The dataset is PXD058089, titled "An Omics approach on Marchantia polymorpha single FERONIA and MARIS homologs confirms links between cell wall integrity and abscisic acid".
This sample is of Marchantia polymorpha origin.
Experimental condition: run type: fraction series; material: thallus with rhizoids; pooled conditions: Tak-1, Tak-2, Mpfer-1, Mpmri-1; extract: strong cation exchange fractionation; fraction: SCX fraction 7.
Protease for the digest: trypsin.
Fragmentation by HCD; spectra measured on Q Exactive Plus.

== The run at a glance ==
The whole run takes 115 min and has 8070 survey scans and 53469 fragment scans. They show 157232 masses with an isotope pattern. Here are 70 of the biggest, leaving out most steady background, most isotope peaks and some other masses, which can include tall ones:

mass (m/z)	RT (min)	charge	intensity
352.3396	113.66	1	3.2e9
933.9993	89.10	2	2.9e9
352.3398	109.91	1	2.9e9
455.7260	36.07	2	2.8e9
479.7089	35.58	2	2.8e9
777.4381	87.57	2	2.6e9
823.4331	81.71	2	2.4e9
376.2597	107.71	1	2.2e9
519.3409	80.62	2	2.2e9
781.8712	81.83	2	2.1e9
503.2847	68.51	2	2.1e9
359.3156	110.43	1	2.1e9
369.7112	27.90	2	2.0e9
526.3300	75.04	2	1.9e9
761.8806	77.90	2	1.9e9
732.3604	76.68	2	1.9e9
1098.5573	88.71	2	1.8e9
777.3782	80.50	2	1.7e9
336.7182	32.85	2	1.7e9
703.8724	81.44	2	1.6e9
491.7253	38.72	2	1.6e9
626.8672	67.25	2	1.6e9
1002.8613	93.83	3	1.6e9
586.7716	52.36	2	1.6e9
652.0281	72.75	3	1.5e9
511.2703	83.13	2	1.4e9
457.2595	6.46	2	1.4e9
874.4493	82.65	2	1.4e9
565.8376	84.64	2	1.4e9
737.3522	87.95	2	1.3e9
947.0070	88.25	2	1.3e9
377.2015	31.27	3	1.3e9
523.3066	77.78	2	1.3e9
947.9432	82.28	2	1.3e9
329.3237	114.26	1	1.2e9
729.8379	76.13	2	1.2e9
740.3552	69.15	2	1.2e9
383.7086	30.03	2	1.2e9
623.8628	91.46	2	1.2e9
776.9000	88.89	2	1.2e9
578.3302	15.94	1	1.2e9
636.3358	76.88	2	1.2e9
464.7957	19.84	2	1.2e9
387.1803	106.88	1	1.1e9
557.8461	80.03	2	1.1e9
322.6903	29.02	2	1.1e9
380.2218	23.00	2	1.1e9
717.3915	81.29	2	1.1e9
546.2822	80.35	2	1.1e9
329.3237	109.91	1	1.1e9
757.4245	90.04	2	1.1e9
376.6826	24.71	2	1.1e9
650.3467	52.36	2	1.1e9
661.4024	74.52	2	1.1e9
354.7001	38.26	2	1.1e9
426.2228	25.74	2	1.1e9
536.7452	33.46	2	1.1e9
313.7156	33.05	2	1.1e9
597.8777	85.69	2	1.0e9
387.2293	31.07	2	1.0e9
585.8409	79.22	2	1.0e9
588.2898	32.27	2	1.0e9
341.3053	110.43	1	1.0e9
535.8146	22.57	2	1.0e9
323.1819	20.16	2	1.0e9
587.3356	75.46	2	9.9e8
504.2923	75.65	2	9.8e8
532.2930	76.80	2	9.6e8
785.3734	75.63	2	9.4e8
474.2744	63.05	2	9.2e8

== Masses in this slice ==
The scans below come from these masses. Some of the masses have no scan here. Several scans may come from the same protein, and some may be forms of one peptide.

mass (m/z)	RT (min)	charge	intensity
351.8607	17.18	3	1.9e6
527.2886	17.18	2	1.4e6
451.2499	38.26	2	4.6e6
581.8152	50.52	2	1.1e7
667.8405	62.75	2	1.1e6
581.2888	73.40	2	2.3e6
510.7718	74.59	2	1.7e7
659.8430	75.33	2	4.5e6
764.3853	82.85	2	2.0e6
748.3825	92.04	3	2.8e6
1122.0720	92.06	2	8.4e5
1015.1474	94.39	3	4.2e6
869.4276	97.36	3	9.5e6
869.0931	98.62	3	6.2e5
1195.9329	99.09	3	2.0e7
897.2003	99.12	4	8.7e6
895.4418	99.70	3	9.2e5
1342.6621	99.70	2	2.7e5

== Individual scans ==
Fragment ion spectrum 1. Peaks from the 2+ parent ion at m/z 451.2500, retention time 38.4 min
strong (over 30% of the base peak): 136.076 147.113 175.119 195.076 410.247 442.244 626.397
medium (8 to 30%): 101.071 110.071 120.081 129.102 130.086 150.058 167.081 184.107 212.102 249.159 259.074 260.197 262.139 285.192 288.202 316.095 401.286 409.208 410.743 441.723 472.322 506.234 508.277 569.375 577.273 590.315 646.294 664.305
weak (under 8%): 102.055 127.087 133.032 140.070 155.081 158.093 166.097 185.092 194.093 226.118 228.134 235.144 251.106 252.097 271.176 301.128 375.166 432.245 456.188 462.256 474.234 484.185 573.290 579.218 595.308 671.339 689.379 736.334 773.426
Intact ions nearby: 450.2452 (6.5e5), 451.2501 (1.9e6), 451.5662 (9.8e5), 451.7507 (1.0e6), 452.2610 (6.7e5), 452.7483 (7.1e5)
Proposed sequence: QM[+15.9949]GPALLR (0.99)
Source protein: Peroxidase (AXG93_3542s1010, A0A176VDV9)
Assignments: a1 101.071 | y1-17 158.093 | y1 175.119 | b2-64 212.102 | int(GPA) 226.118 | b2-17 259.074 | y2-17 271.176 | y5^2 285.192 | y2 288.202 | b3-17 316.095 | y3 401.286 | precursor-18^2 442.244 | y4 472.322 | b5-17 484.185 | y5 569.375 | y6 626.397 | y7 773.426
Probably mixed in: RFSDASVQSDIK, charge 3, m/z 451.56; its peaks: y1 147.113 | y2 260.197 | y4 462.256 | b4 506.234 | b5 577.273 | y5 590.315 | b6 664.305 | y6 689.379

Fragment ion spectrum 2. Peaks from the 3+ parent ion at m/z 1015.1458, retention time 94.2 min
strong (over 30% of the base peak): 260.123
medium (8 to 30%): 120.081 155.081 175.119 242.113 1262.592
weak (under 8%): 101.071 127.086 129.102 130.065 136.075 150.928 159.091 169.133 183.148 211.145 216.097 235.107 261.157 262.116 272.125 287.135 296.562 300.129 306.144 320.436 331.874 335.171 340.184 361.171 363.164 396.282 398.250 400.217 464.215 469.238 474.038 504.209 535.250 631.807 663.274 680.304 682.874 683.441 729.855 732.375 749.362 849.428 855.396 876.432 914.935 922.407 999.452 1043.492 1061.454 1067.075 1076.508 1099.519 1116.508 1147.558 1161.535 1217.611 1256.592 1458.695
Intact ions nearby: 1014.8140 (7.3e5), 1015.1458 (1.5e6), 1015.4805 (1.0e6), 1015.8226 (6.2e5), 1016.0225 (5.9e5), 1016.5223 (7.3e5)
Proposed sequence: GPIENLSDHLADPVANNAWAYATNFTPGS isolated at M+1 (0.85)
Source protein: Chlorophyll a-b binding protein, chloroplastic (AXG93_1527s1090, A0A176WAT8)
Assignments: imm. F 120.081 | a2 127.086 | imm. Y 136.075 | b2 155.081 | imm. W 159.091 | int(TN) 216.097 | int(AY) 235.107 | y3-18 242.113 | y3 260.123 | int(NF) 262.116 | int(ATN) 287.135 | int(ANN) 300.129 | int(AYA) 306.144 | int(PIE) 340.184 | y4 361.171 | int(TNF) 363.164 | b12^2 631.807 | b14^2 729.855 | b18^2 914.935 | b19-17^2 999.452 | b20^2 1043.492 | b10 1076.508 | b21-17^2 1116.508 | b11 1147.558 | b12 1262.592 | b14 1458.695

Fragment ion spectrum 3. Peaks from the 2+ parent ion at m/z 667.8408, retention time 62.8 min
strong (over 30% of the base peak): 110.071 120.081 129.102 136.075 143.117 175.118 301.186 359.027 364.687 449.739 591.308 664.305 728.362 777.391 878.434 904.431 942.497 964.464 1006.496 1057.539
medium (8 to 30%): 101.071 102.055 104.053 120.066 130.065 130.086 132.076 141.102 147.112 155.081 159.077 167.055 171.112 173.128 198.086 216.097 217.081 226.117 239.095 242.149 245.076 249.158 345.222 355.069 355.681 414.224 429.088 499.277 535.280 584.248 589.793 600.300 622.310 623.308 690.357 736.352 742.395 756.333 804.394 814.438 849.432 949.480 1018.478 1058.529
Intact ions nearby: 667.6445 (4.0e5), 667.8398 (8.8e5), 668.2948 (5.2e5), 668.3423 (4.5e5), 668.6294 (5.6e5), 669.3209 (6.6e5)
Proposed sequence: ASGIGATLGM[+15.9949]DGLR (0.99)
Source protein: Aldehyde dehydrogenase domain-containing protein (MARPO_0023s0041, A0A2R6XCG4)
Assignments: imm. M 104.053 | b2 159.077 | y1 175.118 | b3-18 198.086 | b3 216.097 | int(IGA) 242.149 | y3 345.222 | y13-18^2 623.308 | y6 664.305 | y7 777.391 | y8-64 814.438 | y8 878.434 | y10-64 942.497 | y9 949.480 | y10 1006.496

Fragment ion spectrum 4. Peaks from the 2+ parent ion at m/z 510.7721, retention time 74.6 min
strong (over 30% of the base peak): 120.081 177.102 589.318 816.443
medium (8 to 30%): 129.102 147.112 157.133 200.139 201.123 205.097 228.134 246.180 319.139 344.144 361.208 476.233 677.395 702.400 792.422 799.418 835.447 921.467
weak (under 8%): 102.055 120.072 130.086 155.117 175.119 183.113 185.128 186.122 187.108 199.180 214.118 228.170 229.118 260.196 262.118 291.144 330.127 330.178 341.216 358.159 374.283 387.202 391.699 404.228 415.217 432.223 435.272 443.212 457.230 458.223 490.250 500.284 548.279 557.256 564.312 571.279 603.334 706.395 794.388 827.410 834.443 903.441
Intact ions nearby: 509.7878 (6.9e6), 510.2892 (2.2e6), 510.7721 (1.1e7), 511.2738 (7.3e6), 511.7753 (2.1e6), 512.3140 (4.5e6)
Proposed sequence: GFNIIDDVK (0.99)
Source protein: Peroxidase (AXG93_3542s1010, A0A176VDV9)
Assignments: imm. F 120.081 | y1-18 129.102 | y1-17 130.086 | y1 147.112 | a2 177.102 | int(NI-28) 200.139 | int(ID-28) 201.123 | b2 205.097 | int(NI) 228.134 | y2-18 228.170 | int(ID) 229.118 | y2 246.180 | int(FN) 262.118 | a3 291.144 | b3 319.139 | int(DDV) 330.127 | int(NII) 341.216 | int(IDD) 344.144 | y3 361.208 | a4 404.228 | b4 432.223 | int(IDDV) 443.212 | int(IIDD) 457.230 | y4-18 458.223 | y4 476.233 | y5 589.318 | y6 702.400 | y7-17 799.418 | y7 816.443

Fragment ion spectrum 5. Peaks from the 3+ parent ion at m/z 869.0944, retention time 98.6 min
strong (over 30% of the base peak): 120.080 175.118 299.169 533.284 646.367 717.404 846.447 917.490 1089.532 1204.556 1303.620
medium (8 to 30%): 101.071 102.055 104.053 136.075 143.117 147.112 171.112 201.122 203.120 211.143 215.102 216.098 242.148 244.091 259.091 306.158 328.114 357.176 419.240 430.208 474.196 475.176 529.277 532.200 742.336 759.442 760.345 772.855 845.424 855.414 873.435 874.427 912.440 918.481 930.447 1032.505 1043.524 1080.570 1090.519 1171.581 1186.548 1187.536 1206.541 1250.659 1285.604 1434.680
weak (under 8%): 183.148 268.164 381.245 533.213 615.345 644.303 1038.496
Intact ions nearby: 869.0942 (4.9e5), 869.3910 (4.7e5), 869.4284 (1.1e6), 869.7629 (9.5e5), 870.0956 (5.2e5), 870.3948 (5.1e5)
Proposed sequence: EESFGPLIGIQMVDGDAEALNLMR (0.99)
Source protein: Aldehyde dehydrogenase domain-containing protein (MARPO_0023s0041, A0A2R6XCG4)
Assignments: imm. Q 101.071 | a1 102.055 | imm. M 104.053 | imm. F 120.080 | int(IG-28) 143.117 | int(IG) 171.112 | y1 175.118 | int(PL-28) 183.148 | int(PL) 211.143 | int(VD) 215.102 | int(IQ) 242.148 | int(GDA) 244.091 | b2 259.091 | int(GPL) 268.164 | int(GIQ) 299.169 | y2 306.158 | b3-18 328.114 | int(GPLI) 381.245 | y3 419.240 | int(GIQM) 430.208 | int(QMVD) 474.196 | b4-18 475.176 | b5-18 532.200 | y4 533.284 | y5 646.367 | y6 717.404 | b7-18 742.336 | b7 760.345 | y14-18^2 772.855 | y7 846.447 | b8-18 855.414 | b8 873.435 | b9-18 912.440 | y8 917.490 | b9 930.447 | y9 1032.505 | b10 1043.524 | y10 1089.532 | b11 1171.581 | y11-18 1186.548 | y11-17 1187.536 | y11 1204.556 | b12-17 1285.604 | y12 1303.620 | y13 1434.680

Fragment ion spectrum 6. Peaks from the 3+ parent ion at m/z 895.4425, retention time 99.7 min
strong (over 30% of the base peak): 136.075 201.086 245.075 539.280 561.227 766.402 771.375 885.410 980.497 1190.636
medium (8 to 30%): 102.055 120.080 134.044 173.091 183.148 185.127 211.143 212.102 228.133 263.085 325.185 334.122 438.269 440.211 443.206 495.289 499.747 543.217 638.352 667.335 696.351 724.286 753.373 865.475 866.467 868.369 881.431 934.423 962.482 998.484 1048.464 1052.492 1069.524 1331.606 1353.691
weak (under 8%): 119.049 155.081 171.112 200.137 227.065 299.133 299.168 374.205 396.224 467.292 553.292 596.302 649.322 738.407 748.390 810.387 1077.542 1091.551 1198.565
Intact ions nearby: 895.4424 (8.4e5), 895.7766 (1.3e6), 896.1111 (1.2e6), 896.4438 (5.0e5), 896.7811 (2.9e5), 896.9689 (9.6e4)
Proposed sequence: VAGGPLGDVVDPIYPGGSFDPLNLAED (0.99)
Source protein: Chlorophyll a-b binding protein, chloroplastic (AXG93_1527s1090, A0A176WAT8)
Assignments: imm. E 102.055 | imm. F 120.080 | y1 134.044 | imm. Y 136.075 | int(GP) 155.081 | b2 171.112 | int(AE-28) 173.091 | int(PL-28) 183.148 | int(LA) 185.127 | a3 200.137 | int(AE) 201.086 | int(PL) 211.143 | int(GGP) 212.102 | b3 228.133 | y2-18 245.075 | y2 263.085 | int(PGGS) 299.133 | int(NLA) 299.168 | int(PLN) 325.185 | y3 334.122 | int(PIY) 374.205 | int(PLNL) 438.269 | int(DPLN) 440.211 | a6 467.292 | b6 495.289 | int(PGGSFD) 561.227 | b8-18 649.322 | b8 667.335 | a9 738.407 | b9-18 748.390 | y7-18 753.373 | b9 766.402 | y7 771.375 | b10 865.475 | b11-18 962.482 | b11 980.497 | b12 1077.542 | b13 1190.636 | y13 1331.606 | b14 1353.691

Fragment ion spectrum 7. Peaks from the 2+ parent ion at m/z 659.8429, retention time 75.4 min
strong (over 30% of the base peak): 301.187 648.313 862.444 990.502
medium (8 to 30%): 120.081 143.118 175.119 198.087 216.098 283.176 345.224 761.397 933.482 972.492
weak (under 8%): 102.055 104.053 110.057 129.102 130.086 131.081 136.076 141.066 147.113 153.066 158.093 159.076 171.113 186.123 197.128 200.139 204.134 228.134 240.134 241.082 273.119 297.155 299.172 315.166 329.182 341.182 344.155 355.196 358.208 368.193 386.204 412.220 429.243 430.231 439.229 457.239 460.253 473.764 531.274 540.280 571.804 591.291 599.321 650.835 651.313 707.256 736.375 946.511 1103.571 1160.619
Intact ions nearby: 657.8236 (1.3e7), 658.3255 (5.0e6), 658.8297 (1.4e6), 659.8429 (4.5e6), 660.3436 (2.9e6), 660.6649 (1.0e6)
Relative to scan 3, the neutral mass is about 16.00 Da lighter. Shared peaks include that scan's b2, b3, y1 and y3. Moved by the same mass: that scan's y6 to 648.313, y7 to 761.397, y8 to 862.444, y9 to 933.482, y10 to 990.502.
Proposed sequence: ASGIGATLGMDGLR (0.99)
Source protein: Aldehyde dehydrogenase domain-containing protein (MARPO_0023s0041, A0A2R6XCG4)
Assignments: imm. M 104.053 | a2 131.081 | b2-18 141.066 | int(GI-28) 143.118 | y1-17 158.093 | b2 159.076 | int(GI) 171.113 | y1 175.119 | b3-18 198.087 | b3 216.098 | int(GIG) 228.134 | int(GIGA) 299.172 | a4 301.187 | int(SGIG) 315.166 | b4 329.182 | y3 345.224 | a5 358.208 | b5-18 368.193 | b5 386.204 | a6 429.243 | b6-18 439.229 | b6 457.239 | y4 460.253 | b7-18 540.280 | y12-18^2 571.804 | y5 591.291 | y6 648.313 | precursor-18^2 650.835 | y7 761.397 | y8 862.444 | y9 933.482 | y10-18 972.492 | y10 990.502 | y12 1160.619

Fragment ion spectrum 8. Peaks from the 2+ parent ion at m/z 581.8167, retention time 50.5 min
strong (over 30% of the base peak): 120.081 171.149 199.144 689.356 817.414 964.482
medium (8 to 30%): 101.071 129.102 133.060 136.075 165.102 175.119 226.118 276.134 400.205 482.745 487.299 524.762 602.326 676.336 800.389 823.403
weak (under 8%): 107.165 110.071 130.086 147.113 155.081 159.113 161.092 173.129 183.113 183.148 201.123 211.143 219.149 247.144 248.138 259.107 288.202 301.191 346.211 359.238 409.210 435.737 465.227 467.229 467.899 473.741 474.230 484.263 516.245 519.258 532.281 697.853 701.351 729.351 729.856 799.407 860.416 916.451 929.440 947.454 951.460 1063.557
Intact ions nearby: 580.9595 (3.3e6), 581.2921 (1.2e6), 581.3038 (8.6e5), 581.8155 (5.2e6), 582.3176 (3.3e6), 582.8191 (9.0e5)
Proposed sequence: VVFQSDQALR (0.99)
Source protein: Peroxidase (AXG93_3542s1010, A0A176VDV9)
Assignments: imm. Q 101.071 | imm. F 120.081 | a2 171.149 | y1 175.119 | b2 199.144 | int(VF-28) 219.149 | int(VF) 247.144 | int(FQ-28) 248.138 | int(FQ) 276.134 | y2 288.202 | b3 346.211 | y3 359.238 | y7-18^2 400.205 | y7^2 409.210 | y8-18^2 473.741 | y8-17^2 474.230 | y8^2 482.745 | y4 487.299 | y9^2 532.281 | y5 602.326 | b6 676.336 | y6 689.356 | y7-18 799.407 | y7-17 800.389 | y7 817.414 | y8-17 947.454 | y8 964.482 | y9 1063.557

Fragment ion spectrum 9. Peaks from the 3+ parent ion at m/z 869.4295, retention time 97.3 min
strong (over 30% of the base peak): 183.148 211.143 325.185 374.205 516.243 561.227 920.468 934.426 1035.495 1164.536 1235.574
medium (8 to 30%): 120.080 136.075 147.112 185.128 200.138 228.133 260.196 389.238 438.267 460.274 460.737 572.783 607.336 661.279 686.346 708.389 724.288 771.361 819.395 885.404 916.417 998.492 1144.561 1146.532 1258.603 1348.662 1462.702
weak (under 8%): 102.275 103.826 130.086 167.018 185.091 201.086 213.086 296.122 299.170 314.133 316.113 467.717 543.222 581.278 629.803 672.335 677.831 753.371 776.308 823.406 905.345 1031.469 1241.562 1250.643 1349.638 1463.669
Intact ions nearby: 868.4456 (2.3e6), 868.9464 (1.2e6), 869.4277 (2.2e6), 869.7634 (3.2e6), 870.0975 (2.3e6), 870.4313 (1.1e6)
Proposed sequence: PIYPGGSFDPLNLAEDPDTFAELK (0.99)
Source protein: Chlorophyll a-b binding protein, chloroplastic (AXG93_1527s1090, A0A176WAT8)
Assignments: imm. F 120.080 | y1-17 130.086 | imm. Y 136.075 | y1 147.112 | a2 183.148 | int(DP-28) 185.091 | int(LA) 185.128 | int(LN-28) 200.138 | int(AE) 201.086 | b2 211.143 | int(DP) 213.086 | int(LN) 228.133 | y2 260.196 | int(PDT-18) 296.122 | int(NLA) 299.170 | int(PDT) 314.133 | int(AED) 316.113 | int(PLN) 325.185 | b3 374.205 | y3 389.238 | int(PLNL) 438.267 | y4 460.274 | y8^2 460.737 | int(PGGSFD) 561.227 | y5 607.336 | int(PDTFAE) 661.279 | b7 672.335 | y6 708.389 | b8 819.395 | b9-18 916.417 | y8 920.468 | b9 934.426 | b10 1031.469 | y9 1035.495 | b11 1144.561 | y10-18 1146.532 | y10 1164.536 | y11 1235.574 | b12 1258.603 | y12 1348.662 | y13 1462.702

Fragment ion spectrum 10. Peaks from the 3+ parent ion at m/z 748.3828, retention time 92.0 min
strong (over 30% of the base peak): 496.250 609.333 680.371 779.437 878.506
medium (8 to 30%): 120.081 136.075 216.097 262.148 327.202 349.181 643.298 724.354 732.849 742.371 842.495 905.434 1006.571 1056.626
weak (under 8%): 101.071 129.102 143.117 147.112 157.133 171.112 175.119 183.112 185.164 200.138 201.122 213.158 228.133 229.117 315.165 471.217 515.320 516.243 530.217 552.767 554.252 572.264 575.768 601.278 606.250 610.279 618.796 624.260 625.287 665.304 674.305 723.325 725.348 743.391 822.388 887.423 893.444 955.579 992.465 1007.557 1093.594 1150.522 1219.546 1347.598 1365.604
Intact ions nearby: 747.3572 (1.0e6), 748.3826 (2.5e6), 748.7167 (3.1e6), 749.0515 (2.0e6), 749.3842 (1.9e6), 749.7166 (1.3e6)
Proposed sequence: IGN[+0.9840]GQTAVYSGTSQVVALFSSR (0.90); IGNGQ[+0.9840]TAVYSGTSQVVALFSSR (0.05)
Source protein: Peptidase S8/S53 domain-containing protein (AXG93_2891s1550, A0A176WLU4)
Assignments, taking the likeliest candidate: imm. Q 101.071 | imm. F 120.081 | imm. Y 136.075 | a2 143.117 | b2 171.112 | y1 175.119 | int(QV-28) 200.138 | int(SQ) 216.097 | int(QV) 228.133 | y2 262.148 | int(SQV) 315.165 | int(QVV) 327.202 | y3 349.181 | b5 471.217 | y4 496.250 | b6-18 554.252 | b6 572.264 | y5 609.333 | b7-18 625.287 | b7 643.298 | y6 680.371 | b8-18 724.354 | b8-17 725.348 | b8 742.371 | y7 779.437 | y8 878.506 | b9-18 887.423 | b9 905.434 | b10 992.465 | y9 1006.571 | y10 1093.594 | b12 1150.522 | b13-18 1219.546 | b14-18 1347.598

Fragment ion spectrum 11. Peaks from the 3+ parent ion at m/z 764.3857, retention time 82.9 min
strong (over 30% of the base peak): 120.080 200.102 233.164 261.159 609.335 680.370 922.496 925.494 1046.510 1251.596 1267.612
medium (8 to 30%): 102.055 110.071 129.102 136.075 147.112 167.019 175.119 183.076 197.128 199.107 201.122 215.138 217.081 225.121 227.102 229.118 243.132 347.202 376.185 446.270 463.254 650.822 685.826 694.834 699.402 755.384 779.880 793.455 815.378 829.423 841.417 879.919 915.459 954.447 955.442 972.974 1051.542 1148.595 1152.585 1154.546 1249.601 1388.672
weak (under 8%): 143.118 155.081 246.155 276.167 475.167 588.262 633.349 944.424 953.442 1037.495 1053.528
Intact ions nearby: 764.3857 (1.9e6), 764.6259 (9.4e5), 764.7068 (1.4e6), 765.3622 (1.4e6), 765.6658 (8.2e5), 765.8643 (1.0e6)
Proposed sequence: AKVEAMC[+57.0215]PGVVSC[+57.0215]ADILALSAK isolated at M+1 (0.40)
Source protein: Peroxidase (AXG93_3542s1010, A0A176VDV9), if the peptide is right
Assignments: imm. E 102.055 | y1-18 129.102 | y1 147.112 | y2-17 201.122 | b9 944.424 | y20-17^2 1037.495 | y11 1148.595

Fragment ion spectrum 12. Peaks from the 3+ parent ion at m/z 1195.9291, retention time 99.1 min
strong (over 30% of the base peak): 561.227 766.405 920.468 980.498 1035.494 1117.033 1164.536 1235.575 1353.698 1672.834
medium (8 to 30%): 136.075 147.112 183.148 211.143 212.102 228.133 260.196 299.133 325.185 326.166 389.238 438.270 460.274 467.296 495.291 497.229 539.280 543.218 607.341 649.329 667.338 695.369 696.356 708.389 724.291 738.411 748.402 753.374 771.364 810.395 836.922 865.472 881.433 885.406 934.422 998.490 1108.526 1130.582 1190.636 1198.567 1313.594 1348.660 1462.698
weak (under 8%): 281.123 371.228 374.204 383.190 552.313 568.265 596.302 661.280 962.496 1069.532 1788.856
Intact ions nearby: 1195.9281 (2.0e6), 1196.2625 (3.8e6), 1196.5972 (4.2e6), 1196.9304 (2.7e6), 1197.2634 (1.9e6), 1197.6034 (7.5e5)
Relative to scan 6, this peptide measures about 901.46 Da heavier. Shared peaks include that scan's b3, b6, b8, b9, b10, b11, b13 and b14. Shifted by that mass: that scan's y1 to 1035.494 (y9 here), y2 to 1164.536 (y10 here), y3 to 1235.575 (y11 here), y7 to 1672.834 (y15 here).
Proposed sequence: VAGGPLGDVVDPIYPGGSFDPLNLAEDPDTFAELK (0.99)
Source protein: Chlorophyll a-b binding protein, chloroplastic (AXG93_1527s1090, A0A176WAT8)
Assignments: imm. Y 136.075 | y1 147.112 | int(PL-28) 183.148 | int(PL) 211.143 | int(GGP) 212.102 | b3 228.133 | y2 260.196 | int(PGGS) 299.133 | int(PLN) 325.185 | y3-18 371.228 | int(PIY) 374.204 | int(PLGD) 383.190 | y3 389.238 | int(PLNL) 438.270 | y4 460.274 | a6 467.296 | b6 495.291 | b7 552.313 | int(PGGSFD) 561.227 | y5 607.341 | b8-18 649.329 | int(PDTFAE) 661.280 | b8 667.338 | y6 708.389 | a9 738.411 | b9-18 748.402 | b9 766.405 | y15^2 836.922 | b10 865.472 | y8 920.468 | b11-18 962.496 | b11 980.498 | y9 1035.494 | y21-17^2 1108.526 | y21^2 1117.033 | y10 1164.536 | b13 1190.636 | y22^2 1198.567 | y11 1235.575 | y12 1348.660 | b14 1353.698 | y13 1462.698 | y15 1672.834

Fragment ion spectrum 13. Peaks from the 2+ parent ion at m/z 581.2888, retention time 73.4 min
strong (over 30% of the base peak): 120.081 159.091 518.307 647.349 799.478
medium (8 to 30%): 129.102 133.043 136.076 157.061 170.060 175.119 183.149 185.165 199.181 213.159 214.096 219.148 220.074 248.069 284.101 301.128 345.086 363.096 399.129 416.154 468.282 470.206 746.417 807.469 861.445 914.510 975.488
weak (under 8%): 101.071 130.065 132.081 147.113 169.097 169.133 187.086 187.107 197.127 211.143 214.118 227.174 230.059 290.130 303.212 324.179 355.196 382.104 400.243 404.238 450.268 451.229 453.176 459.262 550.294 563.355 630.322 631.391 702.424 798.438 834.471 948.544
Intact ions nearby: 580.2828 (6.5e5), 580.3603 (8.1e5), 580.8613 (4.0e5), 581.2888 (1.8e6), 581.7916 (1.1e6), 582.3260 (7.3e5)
Proposed sequence: WNDVPVFER (0.99)
Source protein: Aldehyde dehydrogenase domain-containing protein (MARPO_0023s0041, A0A2R6XCG4)
Assignments: imm. F 120.081 | imm. W 159.091 | int(VP-28) 169.133 | y1 175.119 | int(VP) 197.127 | b2-17 284.101 | b2 301.128 | y5^2 324.179 | b3-17 399.129 | b3 416.154 | y3 451.229 | y4 550.294 | y5-17 630.322 | y5 647.349 | y6 746.417 | y7 861.445 | y8 975.488

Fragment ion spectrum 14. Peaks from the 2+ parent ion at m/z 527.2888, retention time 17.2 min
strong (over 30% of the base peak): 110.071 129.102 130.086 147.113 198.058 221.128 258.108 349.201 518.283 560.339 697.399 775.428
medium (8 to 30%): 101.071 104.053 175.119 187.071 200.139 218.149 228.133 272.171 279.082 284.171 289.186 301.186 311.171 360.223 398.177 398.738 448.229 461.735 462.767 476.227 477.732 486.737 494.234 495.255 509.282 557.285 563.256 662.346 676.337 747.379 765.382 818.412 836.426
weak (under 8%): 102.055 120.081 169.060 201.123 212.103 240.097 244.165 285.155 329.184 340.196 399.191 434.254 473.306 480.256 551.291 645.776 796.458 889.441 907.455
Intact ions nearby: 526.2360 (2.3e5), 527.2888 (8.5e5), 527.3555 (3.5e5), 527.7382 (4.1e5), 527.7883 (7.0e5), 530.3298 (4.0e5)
Proposed sequence: EGAVHSIAAAK (0.99)
Source protein: Uncharacterized protein (AXG93_2818s1310, A0A176VYI2)
Assignments: a1 102.055 | imm. H 110.071 | y1-18 129.102 | y1-17 130.086 | y1 147.113 | b2-18 169.060 | b2 187.071 | y2-18 200.139 | y2-17 201.123 | y2 218.149 | int(GAV) 228.133 | b3-18 240.097 | b3 258.108 | y3 289.186 | y7-18^2 340.196 | y7^2 349.201 | y4 360.223 | y8^2 398.738 | y9^2 434.254 | y10^2 462.767 | y5 473.306 | b5-18 476.227 | b5 494.234 | precursor-18^2 518.283 | y6 560.339 | b6-18 563.256 | b7-18 676.337 | y7 697.399 | b8-18 747.379 | b8 765.382 | y8 796.458 | b9-18 818.412 | b9 836.426 | b10-18 889.441 | b10 907.455

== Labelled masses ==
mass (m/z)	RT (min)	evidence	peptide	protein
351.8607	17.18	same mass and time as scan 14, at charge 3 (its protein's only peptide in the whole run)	EGAVHSIAAAK	Uncharacterized protein (A0A176VYI2) (rests on one peptide)
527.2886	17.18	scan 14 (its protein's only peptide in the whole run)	EGAVHSIAAAK	Uncharacterized protein (A0A176VYI2) (rests on one peptide)
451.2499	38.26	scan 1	QM[+15.9949]GPALLR	Peroxidase (A0A176VDV9)
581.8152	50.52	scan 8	VVFQSDQALR	Peroxidase (A0A176VDV9)
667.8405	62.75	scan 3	ASGIGATLGM[+15.9949]DGLR	Aldehyde dehydrogenase domain-containing protein (A0A2R6XCG4)
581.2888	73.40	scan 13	WNDVPVFER	Aldehyde dehydrogenase domain-containing protein (A0A2R6XCG4)
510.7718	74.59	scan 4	GFNIIDDVK	Peroxidase (A0A176VDV9)
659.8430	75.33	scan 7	ASGIGATLGMDGLR	Aldehyde dehydrogenase domain-containing protein (A0A2R6XCG4)
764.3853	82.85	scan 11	AKVEAMC[+57.0215]PGVVSC[+57.0215]ADILALSAK isolated at M+1 (only a guess)	Peroxidase (A0A176VDV9), if the peptide is right
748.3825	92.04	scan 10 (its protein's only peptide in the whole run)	IGN[+0.9840]GQTAVYSGTSQVVALFSSR (site uncertain)	Peptidase S8/S53 domain-containing protein (A0A176WLU4) (rests on one peptide)
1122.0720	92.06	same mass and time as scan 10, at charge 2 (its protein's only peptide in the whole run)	IGN[+0.9840]GQTAVYSGTSQVVALFSSR (site uncertain)	Peptidase S8/S53 domain-containing protein (A0A176WLU4) (rests on one peptide)
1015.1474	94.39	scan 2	GPIENLSDHLADPVANNAWAYATNFTPGS isolated at M+1	Chlorophyll a-b binding protein, chloroplastic (A0A176WAT8)
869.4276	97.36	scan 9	PIYPGGSFDPLNLAEDPDTFAELK	Chlorophyll a-b binding protein, chloroplastic (A0A176WAT8)
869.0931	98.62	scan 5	EESFGPLIGIQMVDGDAEALNLMR	Aldehyde dehydrogenase domain-containing protein (A0A2R6XCG4)
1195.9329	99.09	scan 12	VAGGPLGDVVDPIYPGGSFDPLNLAEDPDTFAELK	Chlorophyll a-b binding protein, chloroplastic (A0A176WAT8)
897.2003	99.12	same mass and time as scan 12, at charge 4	VAGGPLGDVVDPIYPGGSFDPLNLAEDPDTFAELK	Chlorophyll a-b binding protein, chloroplastic (A0A176WAT8)
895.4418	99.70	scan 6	VAGGPLGDVVDPIYPGGSFDPLNLAED	Chlorophyll a-b binding protein, chloroplastic (A0A176WAT8)
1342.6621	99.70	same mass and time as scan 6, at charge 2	VAGGPLGDVVDPIYPGGSFDPLNLAED	Chlorophyll a-b binding protein, chloroplastic (A0A176WAT8)

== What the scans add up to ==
- Scans 1, 4 and 8: 3 peptides of Peroxidase (AXG93_3542s1010, A0A176VDV9). These scans cover residues 57-64, 99-107 and 264-273 of its 324 residues. Scan 11 may belong here too.
- Scans 2, 6, 9 and 12: 4 peptides of Chlorophyll a-b binding protein, chloroplastic (AXG93_1527s1090, A0A176WAT8). These scans cover residues 176-210 and 237-265 of its 265 residues.
- Scans 3, 5, 7 and 13: 3 peptides of Aldehyde dehydrogenase domain-containing protein (MARPO_0023s0041, A0A2R6XCG4). These scans cover residues 60-68, 386-409 and 458-471 of its 485 residues.